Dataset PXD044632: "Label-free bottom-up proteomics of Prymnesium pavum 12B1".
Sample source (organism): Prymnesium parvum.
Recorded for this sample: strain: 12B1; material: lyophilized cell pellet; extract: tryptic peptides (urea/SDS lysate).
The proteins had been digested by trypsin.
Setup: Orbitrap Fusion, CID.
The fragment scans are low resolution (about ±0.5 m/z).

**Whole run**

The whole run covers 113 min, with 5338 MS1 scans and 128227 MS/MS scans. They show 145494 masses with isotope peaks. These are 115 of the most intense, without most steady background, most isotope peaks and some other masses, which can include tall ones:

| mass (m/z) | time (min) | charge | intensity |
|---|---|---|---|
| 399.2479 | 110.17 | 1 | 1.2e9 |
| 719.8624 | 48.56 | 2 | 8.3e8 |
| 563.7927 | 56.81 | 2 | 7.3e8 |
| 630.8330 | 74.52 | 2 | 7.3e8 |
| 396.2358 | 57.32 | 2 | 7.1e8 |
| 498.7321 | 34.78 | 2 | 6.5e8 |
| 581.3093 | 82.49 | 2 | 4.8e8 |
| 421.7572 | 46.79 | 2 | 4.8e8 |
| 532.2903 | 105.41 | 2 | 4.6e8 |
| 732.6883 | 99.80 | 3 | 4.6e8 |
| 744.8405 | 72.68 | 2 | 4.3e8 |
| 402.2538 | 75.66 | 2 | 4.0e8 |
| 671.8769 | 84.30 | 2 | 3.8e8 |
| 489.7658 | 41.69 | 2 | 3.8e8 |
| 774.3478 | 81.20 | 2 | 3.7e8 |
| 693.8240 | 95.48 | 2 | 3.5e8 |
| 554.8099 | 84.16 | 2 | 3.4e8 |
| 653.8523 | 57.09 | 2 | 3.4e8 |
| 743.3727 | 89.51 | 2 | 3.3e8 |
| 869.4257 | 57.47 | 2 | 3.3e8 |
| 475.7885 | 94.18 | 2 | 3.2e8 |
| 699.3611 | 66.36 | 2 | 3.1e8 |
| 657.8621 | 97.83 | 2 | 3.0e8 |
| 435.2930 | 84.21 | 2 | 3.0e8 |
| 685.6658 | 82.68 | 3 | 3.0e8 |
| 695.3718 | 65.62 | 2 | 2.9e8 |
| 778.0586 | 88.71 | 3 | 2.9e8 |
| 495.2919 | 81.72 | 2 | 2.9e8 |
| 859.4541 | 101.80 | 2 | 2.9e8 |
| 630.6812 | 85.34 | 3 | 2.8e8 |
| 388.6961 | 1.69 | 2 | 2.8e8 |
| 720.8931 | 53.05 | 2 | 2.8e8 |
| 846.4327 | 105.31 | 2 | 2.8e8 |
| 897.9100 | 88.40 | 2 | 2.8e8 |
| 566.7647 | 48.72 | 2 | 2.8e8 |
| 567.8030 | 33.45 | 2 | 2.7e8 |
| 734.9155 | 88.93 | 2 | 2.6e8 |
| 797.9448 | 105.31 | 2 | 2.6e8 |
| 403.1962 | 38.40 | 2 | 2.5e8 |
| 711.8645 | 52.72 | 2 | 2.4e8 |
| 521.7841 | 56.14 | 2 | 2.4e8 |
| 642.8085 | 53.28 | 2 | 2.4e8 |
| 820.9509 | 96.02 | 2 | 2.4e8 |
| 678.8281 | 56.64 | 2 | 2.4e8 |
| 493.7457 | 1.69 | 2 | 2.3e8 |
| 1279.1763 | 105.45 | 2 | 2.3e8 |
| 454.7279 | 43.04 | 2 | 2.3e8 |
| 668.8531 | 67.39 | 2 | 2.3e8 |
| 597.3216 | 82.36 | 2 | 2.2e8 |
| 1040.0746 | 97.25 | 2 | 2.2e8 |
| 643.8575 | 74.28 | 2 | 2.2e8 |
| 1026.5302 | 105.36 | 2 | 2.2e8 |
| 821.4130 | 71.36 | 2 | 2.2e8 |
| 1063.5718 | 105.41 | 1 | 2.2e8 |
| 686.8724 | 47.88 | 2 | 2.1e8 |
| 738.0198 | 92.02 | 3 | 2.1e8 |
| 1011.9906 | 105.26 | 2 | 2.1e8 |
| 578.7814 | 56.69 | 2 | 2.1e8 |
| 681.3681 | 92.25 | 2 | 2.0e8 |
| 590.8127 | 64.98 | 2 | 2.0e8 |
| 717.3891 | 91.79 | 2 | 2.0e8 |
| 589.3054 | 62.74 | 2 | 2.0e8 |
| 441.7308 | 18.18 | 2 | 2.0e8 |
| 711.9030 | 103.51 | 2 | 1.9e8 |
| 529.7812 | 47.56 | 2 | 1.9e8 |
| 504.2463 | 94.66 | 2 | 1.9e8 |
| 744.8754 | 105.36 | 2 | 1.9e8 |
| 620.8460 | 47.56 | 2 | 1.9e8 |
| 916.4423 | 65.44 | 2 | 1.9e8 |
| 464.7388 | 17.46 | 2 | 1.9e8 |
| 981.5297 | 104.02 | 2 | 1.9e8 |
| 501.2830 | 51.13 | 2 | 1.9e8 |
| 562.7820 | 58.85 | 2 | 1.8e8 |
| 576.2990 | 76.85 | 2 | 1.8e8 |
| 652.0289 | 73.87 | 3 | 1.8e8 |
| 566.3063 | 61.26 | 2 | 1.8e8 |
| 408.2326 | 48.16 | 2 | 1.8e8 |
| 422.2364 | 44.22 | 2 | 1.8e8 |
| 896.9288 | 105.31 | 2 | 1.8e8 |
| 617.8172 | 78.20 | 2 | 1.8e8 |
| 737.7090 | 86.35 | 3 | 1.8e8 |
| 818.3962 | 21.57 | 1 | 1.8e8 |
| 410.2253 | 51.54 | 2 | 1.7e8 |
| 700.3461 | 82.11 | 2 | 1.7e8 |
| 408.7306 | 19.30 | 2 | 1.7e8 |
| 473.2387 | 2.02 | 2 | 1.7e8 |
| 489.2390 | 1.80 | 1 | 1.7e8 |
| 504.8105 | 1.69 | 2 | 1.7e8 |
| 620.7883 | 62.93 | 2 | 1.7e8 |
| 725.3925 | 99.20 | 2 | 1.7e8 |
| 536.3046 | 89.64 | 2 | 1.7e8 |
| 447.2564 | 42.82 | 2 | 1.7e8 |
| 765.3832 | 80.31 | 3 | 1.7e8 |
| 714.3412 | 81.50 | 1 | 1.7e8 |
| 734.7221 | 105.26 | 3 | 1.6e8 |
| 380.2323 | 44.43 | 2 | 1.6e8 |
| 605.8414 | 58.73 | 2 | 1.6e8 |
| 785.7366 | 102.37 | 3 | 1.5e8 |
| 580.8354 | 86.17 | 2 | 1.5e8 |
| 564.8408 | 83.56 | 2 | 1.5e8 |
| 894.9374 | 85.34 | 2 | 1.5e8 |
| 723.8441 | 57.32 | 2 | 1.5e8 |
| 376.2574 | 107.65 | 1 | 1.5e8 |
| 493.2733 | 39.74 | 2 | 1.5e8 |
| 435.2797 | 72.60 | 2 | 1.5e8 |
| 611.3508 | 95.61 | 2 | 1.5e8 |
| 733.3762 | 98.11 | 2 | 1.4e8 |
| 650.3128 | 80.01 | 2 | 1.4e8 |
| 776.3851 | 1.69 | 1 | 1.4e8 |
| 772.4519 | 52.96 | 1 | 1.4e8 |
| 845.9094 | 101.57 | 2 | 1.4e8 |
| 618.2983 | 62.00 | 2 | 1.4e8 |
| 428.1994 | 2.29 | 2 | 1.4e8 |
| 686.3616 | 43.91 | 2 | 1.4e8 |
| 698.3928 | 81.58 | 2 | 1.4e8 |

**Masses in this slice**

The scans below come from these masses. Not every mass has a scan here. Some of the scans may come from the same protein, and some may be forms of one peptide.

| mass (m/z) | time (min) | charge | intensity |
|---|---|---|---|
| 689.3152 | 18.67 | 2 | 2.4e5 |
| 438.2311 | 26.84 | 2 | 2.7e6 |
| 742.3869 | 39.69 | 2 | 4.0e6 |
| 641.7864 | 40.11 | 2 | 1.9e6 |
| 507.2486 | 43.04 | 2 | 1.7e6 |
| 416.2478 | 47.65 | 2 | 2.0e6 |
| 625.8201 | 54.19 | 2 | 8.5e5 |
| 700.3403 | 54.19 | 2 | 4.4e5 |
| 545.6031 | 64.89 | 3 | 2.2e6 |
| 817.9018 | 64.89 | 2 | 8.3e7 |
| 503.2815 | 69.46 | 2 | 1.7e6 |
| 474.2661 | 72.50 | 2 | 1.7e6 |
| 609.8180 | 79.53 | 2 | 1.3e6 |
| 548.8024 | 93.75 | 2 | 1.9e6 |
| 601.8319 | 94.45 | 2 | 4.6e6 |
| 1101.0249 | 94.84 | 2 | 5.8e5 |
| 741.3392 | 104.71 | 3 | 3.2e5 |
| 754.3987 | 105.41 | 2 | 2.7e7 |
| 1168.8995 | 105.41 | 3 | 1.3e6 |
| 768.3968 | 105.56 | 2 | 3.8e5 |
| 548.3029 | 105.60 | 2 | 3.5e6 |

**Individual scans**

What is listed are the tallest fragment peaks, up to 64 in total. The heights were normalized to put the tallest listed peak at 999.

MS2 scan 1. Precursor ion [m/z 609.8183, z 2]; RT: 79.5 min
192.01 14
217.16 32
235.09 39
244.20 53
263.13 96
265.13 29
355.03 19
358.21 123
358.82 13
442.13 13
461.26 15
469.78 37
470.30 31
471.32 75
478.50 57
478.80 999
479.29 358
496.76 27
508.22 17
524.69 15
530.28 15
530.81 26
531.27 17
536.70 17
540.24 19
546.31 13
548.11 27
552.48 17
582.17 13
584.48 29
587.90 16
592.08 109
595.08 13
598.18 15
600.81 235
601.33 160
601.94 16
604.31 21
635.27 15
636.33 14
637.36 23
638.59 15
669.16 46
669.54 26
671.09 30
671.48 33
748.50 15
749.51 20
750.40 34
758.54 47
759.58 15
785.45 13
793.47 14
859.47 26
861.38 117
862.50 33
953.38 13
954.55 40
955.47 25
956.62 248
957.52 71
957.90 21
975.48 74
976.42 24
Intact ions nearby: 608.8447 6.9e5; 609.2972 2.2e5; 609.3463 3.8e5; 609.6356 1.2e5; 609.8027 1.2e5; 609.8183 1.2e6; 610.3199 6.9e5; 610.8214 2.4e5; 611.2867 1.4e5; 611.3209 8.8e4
Matches:
- FDPTSSLLNPK (99%)
Explained peaks:
a2	235.09
y2	244.20
b2	263.13
y3	358.21
y4	471.32
y9^2	478.80
b5	548.11
y5	584.48
p-H2O^2	600.81
y6	671.48
y7	758.54
y7 iso1	759.58
y8	859.47
b8	861.38
b8 iso1	862.50
y9	956.62
b9	975.48
b9 iso1	976.42

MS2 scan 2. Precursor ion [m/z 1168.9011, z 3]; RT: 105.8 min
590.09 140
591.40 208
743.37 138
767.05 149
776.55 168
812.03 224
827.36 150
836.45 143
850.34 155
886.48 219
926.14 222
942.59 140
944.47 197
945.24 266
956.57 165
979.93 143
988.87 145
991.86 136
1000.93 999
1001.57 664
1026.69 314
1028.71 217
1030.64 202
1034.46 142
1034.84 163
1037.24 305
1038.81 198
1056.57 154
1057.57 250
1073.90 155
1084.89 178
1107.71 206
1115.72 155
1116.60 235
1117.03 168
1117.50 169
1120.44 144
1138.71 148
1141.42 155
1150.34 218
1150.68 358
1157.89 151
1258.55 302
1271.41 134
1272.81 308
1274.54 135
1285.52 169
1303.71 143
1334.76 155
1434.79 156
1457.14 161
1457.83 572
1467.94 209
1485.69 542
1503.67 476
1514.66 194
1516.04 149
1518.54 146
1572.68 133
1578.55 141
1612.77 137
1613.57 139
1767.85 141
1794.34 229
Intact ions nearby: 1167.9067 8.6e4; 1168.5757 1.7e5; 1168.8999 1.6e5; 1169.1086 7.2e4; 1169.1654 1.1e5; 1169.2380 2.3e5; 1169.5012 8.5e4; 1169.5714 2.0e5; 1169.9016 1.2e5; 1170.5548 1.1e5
Matches:
- FAADAATQIVSVESIPEGWMGLDNGPASTAEIQK with an M+1 precursor (90%)
Explained peaks:
y7 or b8	776.55
y9	944.47
y19^2	1000.93
y10	1001.57
y20^2 or b11-H2O	1057.57
y11	1115.72
y24^2	1258.55
b13-H2O	1285.52
b13	1303.71
b15-H2O or b30-H2O^2	1485.69
b15	1503.67
y29^2 or y15-NH3	1514.66

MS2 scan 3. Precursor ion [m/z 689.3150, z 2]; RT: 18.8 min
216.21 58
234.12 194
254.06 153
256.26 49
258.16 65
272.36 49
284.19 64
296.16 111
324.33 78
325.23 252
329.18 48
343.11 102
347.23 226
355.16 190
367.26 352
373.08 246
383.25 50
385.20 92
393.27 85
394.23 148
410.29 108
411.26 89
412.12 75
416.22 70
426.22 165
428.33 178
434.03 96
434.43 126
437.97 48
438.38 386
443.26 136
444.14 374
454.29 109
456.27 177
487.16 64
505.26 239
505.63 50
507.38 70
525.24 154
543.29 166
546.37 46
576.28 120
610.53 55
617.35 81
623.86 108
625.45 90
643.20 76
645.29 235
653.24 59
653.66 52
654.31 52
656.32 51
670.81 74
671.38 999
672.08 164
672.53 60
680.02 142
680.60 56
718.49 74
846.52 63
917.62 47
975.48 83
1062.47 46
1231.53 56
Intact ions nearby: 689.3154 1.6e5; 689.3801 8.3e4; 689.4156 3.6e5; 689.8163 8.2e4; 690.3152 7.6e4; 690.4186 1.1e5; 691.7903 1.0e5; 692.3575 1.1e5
Matches:
- MPSSEQTSSPAQK (90%)
Explained peaks:
y2-NH3	258.16
y3-NH3	329.18
b4-H2O	385.20
y4-NH3	426.22
y4	443.26
y6	617.35
y12^2	623.86
b6-NH3	643.20
y7	718.49
y8	846.52
y9	975.48
y10	1062.47
b12	1231.53

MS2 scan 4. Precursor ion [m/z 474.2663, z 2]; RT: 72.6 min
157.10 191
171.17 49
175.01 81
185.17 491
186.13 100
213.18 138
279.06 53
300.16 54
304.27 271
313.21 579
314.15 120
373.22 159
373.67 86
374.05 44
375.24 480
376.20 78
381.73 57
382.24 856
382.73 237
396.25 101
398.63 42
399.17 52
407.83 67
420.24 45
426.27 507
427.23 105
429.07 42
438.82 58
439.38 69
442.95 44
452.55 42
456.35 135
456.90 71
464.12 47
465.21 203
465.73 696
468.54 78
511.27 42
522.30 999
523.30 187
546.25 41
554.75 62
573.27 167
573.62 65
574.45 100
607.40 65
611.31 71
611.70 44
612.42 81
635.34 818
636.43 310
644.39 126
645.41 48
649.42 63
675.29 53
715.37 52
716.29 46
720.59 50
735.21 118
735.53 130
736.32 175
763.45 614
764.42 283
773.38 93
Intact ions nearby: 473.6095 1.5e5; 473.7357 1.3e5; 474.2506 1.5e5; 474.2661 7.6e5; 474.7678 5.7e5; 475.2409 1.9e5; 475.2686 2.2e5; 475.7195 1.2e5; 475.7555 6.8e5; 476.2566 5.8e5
Matches:
- ALQLFAER (99%)
Explained peaks:
y1-H2O or a2	157.10
y1	175.01
b2	185.17
y2	304.27
b3	313.21
y3	375.24
y3 iso1	376.20
y6^2	382.24
b4	426.27
b4 iso1	427.23
y7^2	438.82
p-H2O^2	465.21
y4	522.30
y4 iso1	523.30
b5	573.27
y5	635.34
y5 iso1	636.43
b6	644.39
b6 iso1	645.41
y6	763.45
y6 iso1	764.42
b7	773.38

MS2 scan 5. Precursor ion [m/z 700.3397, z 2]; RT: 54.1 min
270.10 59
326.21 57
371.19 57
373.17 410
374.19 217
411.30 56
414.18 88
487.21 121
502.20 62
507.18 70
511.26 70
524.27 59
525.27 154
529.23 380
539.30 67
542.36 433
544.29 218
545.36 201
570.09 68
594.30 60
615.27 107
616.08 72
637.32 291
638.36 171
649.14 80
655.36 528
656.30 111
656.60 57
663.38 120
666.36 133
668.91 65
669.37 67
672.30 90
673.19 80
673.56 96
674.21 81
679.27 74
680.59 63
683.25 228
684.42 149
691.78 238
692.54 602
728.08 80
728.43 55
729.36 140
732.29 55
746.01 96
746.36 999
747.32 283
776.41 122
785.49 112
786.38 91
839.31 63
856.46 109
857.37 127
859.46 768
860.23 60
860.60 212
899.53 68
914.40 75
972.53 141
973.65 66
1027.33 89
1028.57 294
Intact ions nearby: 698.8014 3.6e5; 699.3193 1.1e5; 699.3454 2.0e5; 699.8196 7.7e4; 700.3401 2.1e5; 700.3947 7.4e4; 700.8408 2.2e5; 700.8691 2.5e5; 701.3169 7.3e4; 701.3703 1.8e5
Matches:
- DQEELLQGNPTR (99%)
Explained peaks:
y3 or b3	373.17
y4	487.21
b4	502.20
y5	544.29
b5	615.27
y6	672.30
b6	728.43
y7	785.49
b7-NH3	839.31
b7	856.46
b9 or y9	1027.33

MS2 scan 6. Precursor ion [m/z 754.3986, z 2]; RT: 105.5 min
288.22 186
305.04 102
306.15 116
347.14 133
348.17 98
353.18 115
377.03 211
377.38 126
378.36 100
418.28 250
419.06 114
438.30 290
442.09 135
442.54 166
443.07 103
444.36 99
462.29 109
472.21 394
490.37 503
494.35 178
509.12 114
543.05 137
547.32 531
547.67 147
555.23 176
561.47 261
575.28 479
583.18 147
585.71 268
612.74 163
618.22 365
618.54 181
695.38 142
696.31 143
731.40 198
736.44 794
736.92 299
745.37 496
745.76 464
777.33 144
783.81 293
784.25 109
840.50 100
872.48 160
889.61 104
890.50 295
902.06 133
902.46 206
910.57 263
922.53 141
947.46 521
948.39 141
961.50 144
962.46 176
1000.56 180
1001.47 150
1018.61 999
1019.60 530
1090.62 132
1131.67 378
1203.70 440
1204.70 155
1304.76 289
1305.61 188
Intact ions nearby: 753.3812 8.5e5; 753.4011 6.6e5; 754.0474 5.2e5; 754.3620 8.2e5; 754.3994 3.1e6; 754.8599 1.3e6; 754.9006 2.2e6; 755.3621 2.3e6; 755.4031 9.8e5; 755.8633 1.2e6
Matches:
- GTFAIADTLAELTGK (99%)
Explained peaks:
b3-H2O or y3-NH3	288.22
y3	305.04
b3	306.15
b4	377.03
y4	418.28
a5	462.29
b5-H2O	472.21
b5	490.37
y5	547.32
b6	561.47
y6	618.22
y7	731.40
p-H2O^2	745.37
b8	777.33
b9-H2O	872.48
b9	890.50
y9	947.46
y9 iso1	948.39
b10	961.50
y10-H2O	1000.56
y10	1018.61
y10 iso1	1019.60
b11	1090.62
y11	1131.67
b12	1203.70
b12 iso1	1204.70
b13	1304.76
b13 iso1	1305.61

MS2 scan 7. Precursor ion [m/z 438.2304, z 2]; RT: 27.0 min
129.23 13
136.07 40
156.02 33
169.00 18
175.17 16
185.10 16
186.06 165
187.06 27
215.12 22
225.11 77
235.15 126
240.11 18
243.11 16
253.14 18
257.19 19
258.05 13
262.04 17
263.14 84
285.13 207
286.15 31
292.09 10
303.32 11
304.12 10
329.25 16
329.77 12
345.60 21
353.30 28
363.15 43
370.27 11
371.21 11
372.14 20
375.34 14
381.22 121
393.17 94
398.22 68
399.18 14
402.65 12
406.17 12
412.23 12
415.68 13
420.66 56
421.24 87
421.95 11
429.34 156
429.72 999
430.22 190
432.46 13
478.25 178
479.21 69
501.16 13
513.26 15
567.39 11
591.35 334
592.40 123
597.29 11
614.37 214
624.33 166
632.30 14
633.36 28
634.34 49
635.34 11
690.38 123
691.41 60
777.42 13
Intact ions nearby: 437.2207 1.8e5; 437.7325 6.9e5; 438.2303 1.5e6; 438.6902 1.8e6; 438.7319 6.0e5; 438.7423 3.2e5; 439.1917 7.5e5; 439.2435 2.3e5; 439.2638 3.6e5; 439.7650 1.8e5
Matches:
- ANVLDTSR (99%)
Explained peaks:
b2	186.06
b3	285.13
y6^2	345.60
y3	363.15
b4-NH3	381.22
b4	398.22
b4 iso1	399.18
p-H2O^2	429.72
p-NH3^2	430.22
y4	478.25
y4 iso1	479.21
y5	591.35
y5 iso1	592.40
b6	614.37
y6	690.38
y6 iso1	691.41

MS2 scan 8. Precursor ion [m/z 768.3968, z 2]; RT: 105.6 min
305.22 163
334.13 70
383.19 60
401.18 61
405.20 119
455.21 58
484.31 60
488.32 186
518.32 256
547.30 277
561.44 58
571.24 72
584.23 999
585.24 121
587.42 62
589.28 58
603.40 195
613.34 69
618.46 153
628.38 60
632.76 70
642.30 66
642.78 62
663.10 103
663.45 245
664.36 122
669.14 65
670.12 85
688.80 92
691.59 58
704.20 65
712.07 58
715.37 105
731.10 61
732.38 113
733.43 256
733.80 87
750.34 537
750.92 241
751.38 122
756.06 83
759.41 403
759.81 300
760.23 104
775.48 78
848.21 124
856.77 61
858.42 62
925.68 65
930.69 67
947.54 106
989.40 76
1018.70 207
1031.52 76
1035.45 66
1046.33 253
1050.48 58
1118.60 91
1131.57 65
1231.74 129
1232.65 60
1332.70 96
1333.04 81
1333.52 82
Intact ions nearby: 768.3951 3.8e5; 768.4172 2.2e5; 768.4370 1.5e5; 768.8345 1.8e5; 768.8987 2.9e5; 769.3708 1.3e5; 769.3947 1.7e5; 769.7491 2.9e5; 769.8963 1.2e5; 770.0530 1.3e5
Relative to scan 6, the neutral mass is about 28.00 Da heavier. Shared peaks include scan 6's y3, y5, y6, y9, y10 and y11. Shifted by that mass: scan 6's b3 to 334.13, b4 to 405.20, b5 to 518.32, b6 to 589.28, b10 to 989.40.
Matches:
- (fo)-GTFAIADTLAELTGK (85%)
Explained peaks:
y3	305.22
b3	334.13
y4-NH3	401.18
b4	405.20
b5	518.32
y5	547.30
a6	561.44
b6-H2O	571.24
b6	589.28
y6	618.46
p-H2O^2	759.41
y9	947.54
b10	989.40
y10	1018.70
b11	1118.60
y11	1131.57
b12	1231.74
b12 iso1	1232.65
b13	1332.70

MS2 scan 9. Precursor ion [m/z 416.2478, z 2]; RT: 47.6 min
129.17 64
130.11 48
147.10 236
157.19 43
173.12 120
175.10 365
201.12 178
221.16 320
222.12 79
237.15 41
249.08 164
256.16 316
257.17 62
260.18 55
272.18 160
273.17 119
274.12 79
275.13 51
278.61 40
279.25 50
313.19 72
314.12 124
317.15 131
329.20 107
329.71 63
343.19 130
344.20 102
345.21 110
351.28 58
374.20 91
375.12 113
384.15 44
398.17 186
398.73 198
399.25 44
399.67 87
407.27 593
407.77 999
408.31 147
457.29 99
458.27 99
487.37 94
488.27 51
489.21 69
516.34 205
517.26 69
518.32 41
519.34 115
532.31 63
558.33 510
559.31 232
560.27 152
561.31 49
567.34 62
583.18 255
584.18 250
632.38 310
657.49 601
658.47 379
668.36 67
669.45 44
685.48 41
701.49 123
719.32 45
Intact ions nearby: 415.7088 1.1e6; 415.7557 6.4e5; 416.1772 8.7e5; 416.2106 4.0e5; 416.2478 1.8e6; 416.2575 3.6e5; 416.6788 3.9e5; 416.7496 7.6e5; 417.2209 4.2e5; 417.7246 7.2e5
Matches:
- SSVANILK (65%)
Explained peaks:
y1-H2O	129.17
y1 or a2	147.10
b2-H2O	157.19
b2	175.10
b3-H2O	256.16
y2	260.18
y6^2	329.20
b4	345.21
p-H2O^2	407.27
y4	487.37
y5	558.33
y5 iso1	559.31
y6	657.49
b7-NH3	668.36
b7	685.48

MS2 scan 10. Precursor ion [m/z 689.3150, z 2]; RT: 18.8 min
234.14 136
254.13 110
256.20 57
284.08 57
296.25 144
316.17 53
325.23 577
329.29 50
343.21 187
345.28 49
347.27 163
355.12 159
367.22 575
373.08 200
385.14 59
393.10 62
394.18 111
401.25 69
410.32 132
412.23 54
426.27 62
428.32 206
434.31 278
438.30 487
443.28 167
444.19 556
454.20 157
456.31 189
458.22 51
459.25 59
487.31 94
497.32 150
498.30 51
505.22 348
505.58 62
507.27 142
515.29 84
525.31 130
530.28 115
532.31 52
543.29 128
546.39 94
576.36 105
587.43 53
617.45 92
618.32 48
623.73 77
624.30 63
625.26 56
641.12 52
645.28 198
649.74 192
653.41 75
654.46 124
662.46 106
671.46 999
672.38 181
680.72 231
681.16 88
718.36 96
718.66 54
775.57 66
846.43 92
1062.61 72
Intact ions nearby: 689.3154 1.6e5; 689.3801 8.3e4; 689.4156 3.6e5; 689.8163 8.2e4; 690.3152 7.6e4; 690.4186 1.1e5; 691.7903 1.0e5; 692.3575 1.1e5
The same precursor as scan 3 and at about the same time. Shared peaks include scan 3's y4, y6, y7, y8, y10 and y12^2.
Matches:
- MPSSEQTSSPAQK (90%)
Explained peaks:
b3	316.17
y3-NH3	329.29
b4-H2O	385.14
y4-NH3	426.27
y4	443.28
y5	530.28
b5	532.31
y6	617.45
y6 iso1	618.32
y12^2	623.73
y7	718.36
y8	846.43
y10	1062.61

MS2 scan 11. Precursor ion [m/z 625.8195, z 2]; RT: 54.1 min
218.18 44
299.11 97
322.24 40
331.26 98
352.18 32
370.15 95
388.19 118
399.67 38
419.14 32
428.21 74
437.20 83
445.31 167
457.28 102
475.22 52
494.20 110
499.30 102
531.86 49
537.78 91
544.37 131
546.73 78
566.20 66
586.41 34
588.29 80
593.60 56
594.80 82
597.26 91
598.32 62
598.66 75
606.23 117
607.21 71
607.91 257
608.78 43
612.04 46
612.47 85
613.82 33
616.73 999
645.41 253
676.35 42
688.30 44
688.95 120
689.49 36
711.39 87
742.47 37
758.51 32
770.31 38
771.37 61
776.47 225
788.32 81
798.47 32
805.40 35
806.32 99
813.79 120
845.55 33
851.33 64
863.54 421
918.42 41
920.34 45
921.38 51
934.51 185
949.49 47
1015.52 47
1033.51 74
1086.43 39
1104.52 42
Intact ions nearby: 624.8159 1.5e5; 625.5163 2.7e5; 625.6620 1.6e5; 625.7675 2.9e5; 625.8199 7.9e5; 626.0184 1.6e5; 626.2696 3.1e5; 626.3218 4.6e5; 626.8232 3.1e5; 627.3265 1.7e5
Matches:
- GTSAASMTVNLAK (99%)
Explained peaks:
b4-H2O	299.11
y3	331.26
b5-H2O	370.15
b5	388.19
y4-NH3	428.21
y4	445.31
b6-H2O	457.28
b6	475.22
y11-H2O^2	537.78
y5	544.37
b7-H2O	588.29
y12^2	597.26
b7	606.23
p-H2O^2	616.73
y6	645.41
y7-H2O	758.51
y7	776.47
b9-H2O	788.32
b9	806.32
y8-H2O	845.55
y8	863.54
b10	920.34
y9	934.51
b11-H2O	1015.52
b11	1033.51
b12	1104.52

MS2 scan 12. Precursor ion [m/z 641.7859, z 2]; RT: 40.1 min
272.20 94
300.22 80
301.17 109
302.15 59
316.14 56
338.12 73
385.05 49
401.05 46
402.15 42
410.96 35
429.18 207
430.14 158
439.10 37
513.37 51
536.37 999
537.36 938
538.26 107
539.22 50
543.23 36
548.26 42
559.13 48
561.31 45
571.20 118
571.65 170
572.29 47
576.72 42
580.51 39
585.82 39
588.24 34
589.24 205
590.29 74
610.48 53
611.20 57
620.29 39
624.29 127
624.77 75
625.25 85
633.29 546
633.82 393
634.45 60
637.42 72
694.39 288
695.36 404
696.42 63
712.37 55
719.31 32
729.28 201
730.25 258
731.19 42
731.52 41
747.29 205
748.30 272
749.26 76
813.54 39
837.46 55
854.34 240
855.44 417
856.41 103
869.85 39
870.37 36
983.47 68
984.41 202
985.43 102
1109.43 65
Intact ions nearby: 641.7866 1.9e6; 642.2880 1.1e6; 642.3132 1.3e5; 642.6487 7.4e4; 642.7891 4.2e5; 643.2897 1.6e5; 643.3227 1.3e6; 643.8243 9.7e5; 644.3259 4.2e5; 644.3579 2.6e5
Matches:
- LGEEC(cam)GTPTYR (99%)
Explained peaks:
a3	272.20
b3	300.22
y2	338.12
b4	429.18
y3	439.10
y4	536.37
b5-H2O	571.20
b5	589.24
b5 iso1	590.29
y5-NH3	620.29
y5	637.42
y6	694.39
a7	719.31
b7-H2O	729.28
b7	747.29
y7-NH3	837.46
y7	854.34
y8	983.47

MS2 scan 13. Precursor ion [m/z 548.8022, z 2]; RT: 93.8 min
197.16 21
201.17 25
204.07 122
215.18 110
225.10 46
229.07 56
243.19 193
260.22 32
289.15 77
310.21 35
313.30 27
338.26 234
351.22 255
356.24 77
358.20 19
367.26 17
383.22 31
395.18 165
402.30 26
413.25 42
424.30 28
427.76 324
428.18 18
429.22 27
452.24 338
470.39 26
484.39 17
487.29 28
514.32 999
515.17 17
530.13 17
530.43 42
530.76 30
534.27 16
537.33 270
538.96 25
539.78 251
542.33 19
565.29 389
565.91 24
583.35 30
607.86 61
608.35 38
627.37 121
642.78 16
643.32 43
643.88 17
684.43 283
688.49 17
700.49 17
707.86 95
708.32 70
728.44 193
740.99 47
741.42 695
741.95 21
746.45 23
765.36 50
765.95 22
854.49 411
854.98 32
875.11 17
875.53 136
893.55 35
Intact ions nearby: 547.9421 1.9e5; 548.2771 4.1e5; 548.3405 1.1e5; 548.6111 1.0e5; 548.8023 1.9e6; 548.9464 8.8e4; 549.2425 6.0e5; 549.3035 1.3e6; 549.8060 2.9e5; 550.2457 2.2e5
Matches:
- ELLGGIYFGK (99%)
Explained peaks:
y2	204.07
a2	215.18
b2-H2O	225.10
b2	243.19
b3-H2O	338.26
y3	351.22
b3	356.24
b4-H2O	395.18
b4	413.25
y8^2	427.76
b5-H2O	452.24
b5	470.39
y4	514.32
y4 iso1	515.17
p-H2O^2	539.78
b6-H2O	565.29
b6	583.35
y5	627.37
y6	684.43
b7-H2O	728.44
y7	741.42
b7	746.45
y8	854.49
b8-H2O	875.53
b8	893.55

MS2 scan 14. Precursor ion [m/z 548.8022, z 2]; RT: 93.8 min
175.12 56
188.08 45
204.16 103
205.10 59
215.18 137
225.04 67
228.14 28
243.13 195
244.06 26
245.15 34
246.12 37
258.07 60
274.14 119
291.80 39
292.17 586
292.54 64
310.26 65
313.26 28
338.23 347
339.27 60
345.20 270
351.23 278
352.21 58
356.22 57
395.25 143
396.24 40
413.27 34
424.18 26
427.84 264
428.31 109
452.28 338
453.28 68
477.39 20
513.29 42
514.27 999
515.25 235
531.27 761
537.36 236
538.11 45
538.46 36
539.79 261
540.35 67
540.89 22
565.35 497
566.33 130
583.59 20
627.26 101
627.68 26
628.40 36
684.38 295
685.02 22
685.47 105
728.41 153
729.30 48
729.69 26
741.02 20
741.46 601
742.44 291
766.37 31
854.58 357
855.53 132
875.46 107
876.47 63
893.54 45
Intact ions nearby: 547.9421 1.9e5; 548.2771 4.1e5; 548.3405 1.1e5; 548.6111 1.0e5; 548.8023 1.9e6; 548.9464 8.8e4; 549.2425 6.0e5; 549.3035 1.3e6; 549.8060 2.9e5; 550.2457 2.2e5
Same precursor as scan 13 and at about the same time. Recurring here: scan 13's y2, y3, y4, y5, y6, y7, y8 and y8^2.
Matches:
- ELLGGIYFGK (99%)
Explained peaks:
y2	204.16
a2	215.18
b2-H2O	225.04
b2	243.13
b3-H2O	338.23
y3	351.23
y3 iso1	352.21
b3	356.22
b4-H2O	395.25
b4	413.27
y8^2	427.84
b5-H2O	452.28
b5-H2O iso1	453.28
y4	514.27
y4 iso1	515.25
p-H2O^2	539.79
b6-H2O	565.35
b6-H2O iso1	566.33
y5	627.26
y6	684.38
b7-H2O	728.41
b7-H2O iso1	729.30
y7	741.46
y7 iso1	742.44
y8	854.58
y8 iso1	855.53
b8-H2O	875.46
b8-H2O iso1	876.47
b8	893.54

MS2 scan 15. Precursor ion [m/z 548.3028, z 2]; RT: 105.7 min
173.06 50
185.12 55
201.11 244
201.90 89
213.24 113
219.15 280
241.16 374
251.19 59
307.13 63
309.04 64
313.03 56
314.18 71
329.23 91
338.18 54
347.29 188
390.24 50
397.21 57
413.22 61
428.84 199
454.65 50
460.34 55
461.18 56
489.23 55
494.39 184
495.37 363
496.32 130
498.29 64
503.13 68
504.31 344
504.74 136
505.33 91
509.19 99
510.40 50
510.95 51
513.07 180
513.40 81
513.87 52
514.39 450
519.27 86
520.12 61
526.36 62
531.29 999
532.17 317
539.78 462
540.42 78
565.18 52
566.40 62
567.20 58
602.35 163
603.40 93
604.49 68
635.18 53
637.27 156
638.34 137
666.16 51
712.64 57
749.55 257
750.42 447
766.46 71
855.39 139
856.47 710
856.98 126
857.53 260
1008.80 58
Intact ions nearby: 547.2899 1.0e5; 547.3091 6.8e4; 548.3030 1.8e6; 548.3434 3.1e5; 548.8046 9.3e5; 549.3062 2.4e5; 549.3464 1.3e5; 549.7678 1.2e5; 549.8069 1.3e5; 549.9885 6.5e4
Matches:
- (fo)-VLPGVAALQEA (90%)
Explained peaks:
y2-H2O	201.11
a2	213.24
y2	219.15
b2	241.16
y3-H2O	329.23
b3	338.18
y3	347.29
y4	460.34
b5	494.39
y5-H2O	513.40
y5	531.29
y5 iso1	532.17
p-H2O^2	539.78
y6	602.35
b8	749.55
y9	855.39

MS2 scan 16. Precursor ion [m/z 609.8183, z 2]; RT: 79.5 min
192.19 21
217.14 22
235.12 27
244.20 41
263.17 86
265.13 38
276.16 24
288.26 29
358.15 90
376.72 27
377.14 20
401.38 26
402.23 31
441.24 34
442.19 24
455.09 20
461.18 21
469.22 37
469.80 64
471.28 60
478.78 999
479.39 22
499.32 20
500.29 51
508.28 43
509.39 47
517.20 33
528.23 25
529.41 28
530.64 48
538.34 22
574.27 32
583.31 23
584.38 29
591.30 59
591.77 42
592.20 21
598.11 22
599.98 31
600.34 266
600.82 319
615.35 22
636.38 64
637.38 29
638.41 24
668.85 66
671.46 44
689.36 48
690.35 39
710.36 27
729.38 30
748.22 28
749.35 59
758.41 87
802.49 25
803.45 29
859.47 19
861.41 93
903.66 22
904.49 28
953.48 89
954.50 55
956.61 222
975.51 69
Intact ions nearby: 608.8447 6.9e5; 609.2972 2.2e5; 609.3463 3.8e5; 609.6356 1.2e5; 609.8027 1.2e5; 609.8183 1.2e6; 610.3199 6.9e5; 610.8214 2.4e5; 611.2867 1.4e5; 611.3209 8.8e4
Same precursor as scan 1 and at about the same time. The peaks in common include that scan's y3, y4, y5, y6, y7, y8, y9 and y9^2.
Matches:
- FDPTSSLLNPK (99%)
Explained peaks:
a2	235.12
y2	244.20
b2	263.17
y3	358.15
b4	461.18
y4	471.28
y9^2	478.78
y5	584.38
p-H2O^2	600.82
y6	671.46
y7	758.41
y8	859.47
b8	861.41
y9	956.61
b9	975.51

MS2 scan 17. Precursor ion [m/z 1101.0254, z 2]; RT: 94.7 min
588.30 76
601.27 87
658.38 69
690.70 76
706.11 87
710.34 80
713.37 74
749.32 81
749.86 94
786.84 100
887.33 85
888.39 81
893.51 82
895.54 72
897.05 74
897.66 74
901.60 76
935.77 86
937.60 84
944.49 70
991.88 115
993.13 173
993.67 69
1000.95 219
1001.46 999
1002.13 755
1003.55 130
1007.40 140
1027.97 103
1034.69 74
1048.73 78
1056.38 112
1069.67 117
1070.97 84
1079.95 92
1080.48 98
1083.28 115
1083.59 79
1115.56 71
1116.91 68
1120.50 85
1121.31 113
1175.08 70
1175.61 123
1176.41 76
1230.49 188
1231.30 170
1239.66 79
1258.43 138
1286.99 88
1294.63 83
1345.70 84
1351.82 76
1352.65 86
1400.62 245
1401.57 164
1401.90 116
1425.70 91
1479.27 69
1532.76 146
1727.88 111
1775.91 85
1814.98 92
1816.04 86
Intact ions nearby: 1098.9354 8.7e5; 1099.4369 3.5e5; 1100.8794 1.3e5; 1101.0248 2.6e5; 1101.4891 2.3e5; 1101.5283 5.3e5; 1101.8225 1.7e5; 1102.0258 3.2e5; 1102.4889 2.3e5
Matches:
- SIPEGWMGLDNGPASTAEIQK (90%)
Explained peaks:
y5	588.30
y9	944.49
y19^2	1000.95
y10	1001.46
y11	1115.56
y12	1230.49
y12 iso1	1231.30
b12-H2O	1239.66
y14	1400.62
y14 iso1	1401.57
b14	1425.70

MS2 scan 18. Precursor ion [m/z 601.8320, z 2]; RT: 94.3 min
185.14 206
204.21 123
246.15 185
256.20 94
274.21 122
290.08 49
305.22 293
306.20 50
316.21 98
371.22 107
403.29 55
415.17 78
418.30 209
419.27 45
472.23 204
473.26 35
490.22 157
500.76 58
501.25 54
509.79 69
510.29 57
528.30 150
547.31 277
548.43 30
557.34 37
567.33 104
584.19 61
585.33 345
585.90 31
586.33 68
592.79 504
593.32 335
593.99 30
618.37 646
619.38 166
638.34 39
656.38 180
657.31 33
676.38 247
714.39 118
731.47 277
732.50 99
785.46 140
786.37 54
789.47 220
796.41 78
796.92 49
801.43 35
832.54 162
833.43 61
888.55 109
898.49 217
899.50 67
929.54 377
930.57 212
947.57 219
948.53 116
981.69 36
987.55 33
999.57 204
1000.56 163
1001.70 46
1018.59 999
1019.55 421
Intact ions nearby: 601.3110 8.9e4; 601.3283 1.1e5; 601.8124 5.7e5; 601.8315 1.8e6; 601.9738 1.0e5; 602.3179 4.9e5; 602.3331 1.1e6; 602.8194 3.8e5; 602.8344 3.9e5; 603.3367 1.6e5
Against scan 6, the neutral mass is about 305.13 Da lighter. The peaks in common include that scan's y3, y4, y5, y6, y7, y9 and y10. Shifted by that mass: that scan's b5 to 185.14 (b2 here), b6 to 256.20 (b3 here), b8 to 472.23 (b5 here), b9 to 585.33 (b6 here), b10 to 656.38 (b7 here).
Matches:
- AIADTLAELTGK (99%)
Explained peaks:
b2	185.14
y2	204.21
b3	256.20
y3	305.22
b4	371.22
y4	418.30
y4 iso1	419.27
b5	472.23
b5 iso1	473.26
y10^2	509.79
y5	547.31
y5 iso1	548.43
b6-H2O	567.33
b6	585.33
p-H2O^2	592.79
y6	618.37
y6 iso1	619.38
b7-H2O	638.34
b7	656.38
b7 iso1	657.31
y7-NH3	714.39
y7	731.47
y7 iso1	732.50
b8	785.46
b8 iso1	786.37
y8	832.54
y8 iso1	833.43
b9	898.49
b9 iso1	899.50
y9	947.57
y9 iso1	948.53
b10-H2O	981.69
b10	999.57
y10	1018.59
y10 iso1	1019.55

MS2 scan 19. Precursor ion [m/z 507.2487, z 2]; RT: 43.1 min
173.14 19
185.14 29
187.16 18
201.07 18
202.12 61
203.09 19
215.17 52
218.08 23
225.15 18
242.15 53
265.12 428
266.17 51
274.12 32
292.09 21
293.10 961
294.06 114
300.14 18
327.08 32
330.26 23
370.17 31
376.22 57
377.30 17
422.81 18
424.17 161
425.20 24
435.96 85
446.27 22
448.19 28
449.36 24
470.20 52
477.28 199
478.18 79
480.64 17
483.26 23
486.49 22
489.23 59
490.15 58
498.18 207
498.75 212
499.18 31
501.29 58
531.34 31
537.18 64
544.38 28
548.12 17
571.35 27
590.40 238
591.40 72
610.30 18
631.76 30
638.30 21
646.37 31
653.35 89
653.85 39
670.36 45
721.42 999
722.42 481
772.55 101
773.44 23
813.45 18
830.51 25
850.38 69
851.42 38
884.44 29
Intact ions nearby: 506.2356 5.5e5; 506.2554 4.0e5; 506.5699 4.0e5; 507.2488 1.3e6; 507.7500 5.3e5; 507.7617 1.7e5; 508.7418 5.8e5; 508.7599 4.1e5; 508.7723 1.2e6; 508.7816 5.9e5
Matches:
- YEMITSAAK (99%)
Explained peaks:
y2	218.08
a2	265.12
b2	293.10
y4	376.22
y4 iso1	377.30
b3	424.17
b3 iso1	425.20
y5	477.28
y5 iso1	478.18
p-H2O^2	498.18
b4	537.18
y6	590.40
y6 iso1	591.40
b5	638.30
y7	721.42
y7 iso1	722.42

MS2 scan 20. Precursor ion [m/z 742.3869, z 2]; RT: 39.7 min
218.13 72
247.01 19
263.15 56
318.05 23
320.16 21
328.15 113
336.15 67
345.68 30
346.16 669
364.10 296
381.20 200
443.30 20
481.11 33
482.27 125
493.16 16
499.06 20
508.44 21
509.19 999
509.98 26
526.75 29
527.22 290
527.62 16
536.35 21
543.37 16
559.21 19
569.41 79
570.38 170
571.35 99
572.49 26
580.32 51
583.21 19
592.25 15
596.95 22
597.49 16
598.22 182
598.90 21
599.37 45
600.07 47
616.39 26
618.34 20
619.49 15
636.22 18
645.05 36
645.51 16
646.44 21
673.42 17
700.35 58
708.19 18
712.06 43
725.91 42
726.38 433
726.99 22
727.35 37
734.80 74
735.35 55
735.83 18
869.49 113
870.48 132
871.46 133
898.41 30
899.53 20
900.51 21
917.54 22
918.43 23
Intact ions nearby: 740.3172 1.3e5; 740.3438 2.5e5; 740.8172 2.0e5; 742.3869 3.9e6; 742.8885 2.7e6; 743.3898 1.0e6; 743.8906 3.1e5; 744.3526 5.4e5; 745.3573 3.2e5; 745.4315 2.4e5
Matches: no reliable match

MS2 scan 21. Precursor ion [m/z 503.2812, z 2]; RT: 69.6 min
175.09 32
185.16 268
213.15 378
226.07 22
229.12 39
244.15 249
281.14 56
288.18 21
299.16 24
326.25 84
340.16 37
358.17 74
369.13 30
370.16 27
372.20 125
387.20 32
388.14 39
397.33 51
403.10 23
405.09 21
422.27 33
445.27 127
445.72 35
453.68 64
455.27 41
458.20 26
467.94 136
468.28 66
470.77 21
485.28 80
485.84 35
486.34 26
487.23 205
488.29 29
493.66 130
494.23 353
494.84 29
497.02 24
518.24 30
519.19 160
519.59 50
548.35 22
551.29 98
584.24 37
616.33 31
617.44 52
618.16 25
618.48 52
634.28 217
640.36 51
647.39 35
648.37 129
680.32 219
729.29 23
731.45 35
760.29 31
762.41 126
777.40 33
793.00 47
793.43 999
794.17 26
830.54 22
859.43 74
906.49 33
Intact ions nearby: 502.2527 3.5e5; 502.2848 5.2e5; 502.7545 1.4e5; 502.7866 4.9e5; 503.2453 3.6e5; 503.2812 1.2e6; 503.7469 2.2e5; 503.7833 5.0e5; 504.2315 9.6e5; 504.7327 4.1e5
Matches:
- VLLEEFQK (99%)
Explained peaks:
a2	185.16
b2	213.15
b3	326.25
y3	422.27
b4	455.27
p-H2O^2	494.23
y4	551.29
b5	584.24
y5	680.32
b6	731.45
y6	793.43
b7	859.43
y7	906.49

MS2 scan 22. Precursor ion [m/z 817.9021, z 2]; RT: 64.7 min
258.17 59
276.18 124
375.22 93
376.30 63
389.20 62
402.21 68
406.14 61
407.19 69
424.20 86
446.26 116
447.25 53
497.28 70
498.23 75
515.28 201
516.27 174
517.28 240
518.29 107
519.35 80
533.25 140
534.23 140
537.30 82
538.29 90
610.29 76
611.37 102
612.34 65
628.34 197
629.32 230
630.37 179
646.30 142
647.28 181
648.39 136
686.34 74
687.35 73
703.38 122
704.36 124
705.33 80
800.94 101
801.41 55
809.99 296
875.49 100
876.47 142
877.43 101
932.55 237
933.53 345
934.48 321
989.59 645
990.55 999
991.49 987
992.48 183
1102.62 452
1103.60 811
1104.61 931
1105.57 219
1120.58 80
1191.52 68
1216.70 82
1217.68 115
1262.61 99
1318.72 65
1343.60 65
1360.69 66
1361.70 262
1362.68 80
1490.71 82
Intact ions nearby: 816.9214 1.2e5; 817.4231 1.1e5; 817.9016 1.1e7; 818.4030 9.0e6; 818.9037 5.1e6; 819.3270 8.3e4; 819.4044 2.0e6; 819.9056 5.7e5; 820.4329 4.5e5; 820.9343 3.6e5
Matches:
- GC(cam)TTIIGGGDSVAAVEK (99%)
Explained peaks:
y2-H2O	258.17
y2	276.18
y3	375.22
b4-H2O	402.21
y4	446.26
b5-H2O	515.28
y5	517.28
y5 iso1	518.29
b5	533.25
b6-H2O	628.34
b6	646.30
b7 or y7	703.38
y8-NH3	801.41
y9	875.49
y10 or b10	932.55
y11	989.59
y12	1102.62

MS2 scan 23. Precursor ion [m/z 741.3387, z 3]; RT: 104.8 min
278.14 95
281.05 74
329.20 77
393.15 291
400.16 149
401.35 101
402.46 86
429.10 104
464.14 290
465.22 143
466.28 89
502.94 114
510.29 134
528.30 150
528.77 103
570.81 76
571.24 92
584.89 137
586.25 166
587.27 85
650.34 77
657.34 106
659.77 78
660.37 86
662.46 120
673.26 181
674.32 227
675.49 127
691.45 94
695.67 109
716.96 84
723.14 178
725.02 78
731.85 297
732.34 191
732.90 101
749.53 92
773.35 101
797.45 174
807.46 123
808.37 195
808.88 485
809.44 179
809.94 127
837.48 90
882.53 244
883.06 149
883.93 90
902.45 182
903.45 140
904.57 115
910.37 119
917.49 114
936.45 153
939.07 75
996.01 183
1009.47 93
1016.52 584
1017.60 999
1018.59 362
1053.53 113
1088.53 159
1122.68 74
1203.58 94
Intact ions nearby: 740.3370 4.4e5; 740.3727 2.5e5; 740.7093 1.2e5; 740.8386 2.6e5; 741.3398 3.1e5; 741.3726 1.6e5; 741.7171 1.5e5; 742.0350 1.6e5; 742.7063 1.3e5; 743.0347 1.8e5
Matches: not identified

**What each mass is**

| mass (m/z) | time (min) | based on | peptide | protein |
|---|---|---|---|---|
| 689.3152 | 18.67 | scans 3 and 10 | MPSSEQTSSPAQK | PH domain-containing protein (A0AB34J552) |
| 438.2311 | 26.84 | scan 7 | ANVLDTSR | 3-isopropylmalate dehydrogenase (A0AB34JRQ3) |
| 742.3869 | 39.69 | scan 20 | not assigned | - |
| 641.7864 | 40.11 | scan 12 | LGEEC(cam)GTPTYR | Amino acid transporter transmembrane domain-containing protein (A0AB34JEG8) |
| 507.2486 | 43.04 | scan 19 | YEMITSAAK | RRM domain-containing protein (A0AB34IL42) |
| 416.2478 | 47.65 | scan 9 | SSVANILK (uncertain) | PITH domain-containing protein (A0AB34JJG6), if the peptide is right |
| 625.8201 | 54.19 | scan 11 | GTSAASMTVNLAK | Amino acid transporter transmembrane domain-containing protein (A0AB34JEG8) |
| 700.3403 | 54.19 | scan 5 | DQEELLQGNPTR | PH domain-containing protein (A0AB34J552) |
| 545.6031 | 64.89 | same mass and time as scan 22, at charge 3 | GC(cam)TTIIGGGDSVAAVEK | Phosphoglycerate kinase (A0AB34JJ34) |
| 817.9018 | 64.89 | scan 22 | GC(cam)TTIIGGGDSVAAVEK | Phosphoglycerate kinase (A0AB34JJ34) |
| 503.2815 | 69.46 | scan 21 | VLLEEFQK | 4-(cytidine 5'-diphospho)-2-C-methyl-D-erythritol kinase (A0AB34JBJ0) |
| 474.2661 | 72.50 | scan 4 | ALQLFAER | 4-(cytidine 5'-diphospho)-2-C-methyl-D-erythritol kinase (A0AB34JBJ0) |
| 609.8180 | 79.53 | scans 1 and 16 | FDPTSSLLNPK | Amino acid transporter transmembrane domain-containing protein (A0AB34JEG8) |
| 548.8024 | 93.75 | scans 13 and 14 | ELLGGIYFGK | 3-isopropylmalate dehydrogenase (A0AB34JRQ3) |
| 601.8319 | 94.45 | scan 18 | AIADTLAELTGK | Phosphoglycerate kinase (A0AB34JJ34) |
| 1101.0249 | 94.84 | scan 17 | SIPEGWMGLDNGPASTAEIQK | Phosphoglycerate kinase (A0AB34JJ34) |
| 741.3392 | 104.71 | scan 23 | not assigned | - |
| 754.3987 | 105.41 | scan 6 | GTFAIADTLAELTGK | Phosphoglycerate kinase (A0AB34JJ34) |
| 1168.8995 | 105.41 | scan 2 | FAADAATQIVSVESIPEGWMGLDNGPASTAEIQK with an M+1 precursor | Phosphoglycerate kinase (A0AB34JJ34) |
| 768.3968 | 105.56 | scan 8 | (fo)-GTFAIADTLAELTGK | Phosphoglycerate kinase (A0AB34JJ34) |
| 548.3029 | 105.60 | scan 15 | (fo)-VLPGVAALQEA | Phosphoglycerate kinase (A0AB34JJ34) |

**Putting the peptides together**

- Scans 1, 11, 12 and 16: 3 peptides of Amino acid transporter transmembrane domain-containing protein (AB1Y20_023714, A0AB34JEG8). These scans cover residues 65-77, 125-135 and 258-268 of its 492 residues.
- Scans 2, 6, 8, 15, 17, 18 and 22: 6 peptides of Phosphoglycerate kinase (AB1Y20_022475, A0AB34JJ34). These scans cover residues 360-393, 418-449 and 474-484 of its 484 residues.
- Scans 3, 5 and 10: 2 peptides of PH domain-containing protein (AB1Y20_006145, A0AB34J552). These scans cover residues 126-138 and 151-162 of its 170 residues.
- Scans 4 and 21: 2 peptides of 4-(cytidine 5'-diphospho)-2-C-methyl-D-erythritol kinase (AB1Y20_002504, A0AB34JBJ0). These scans cover residues 150-157 and 279-286 of its 389 residues.
- Scans 7, 13 and 14: 2 peptides of 3-isopropylmalate dehydrogenase (AB1Y20_018906, A0AB34JRQ3). These scans cover residues 161-170 and 213-220 of its 378 residues.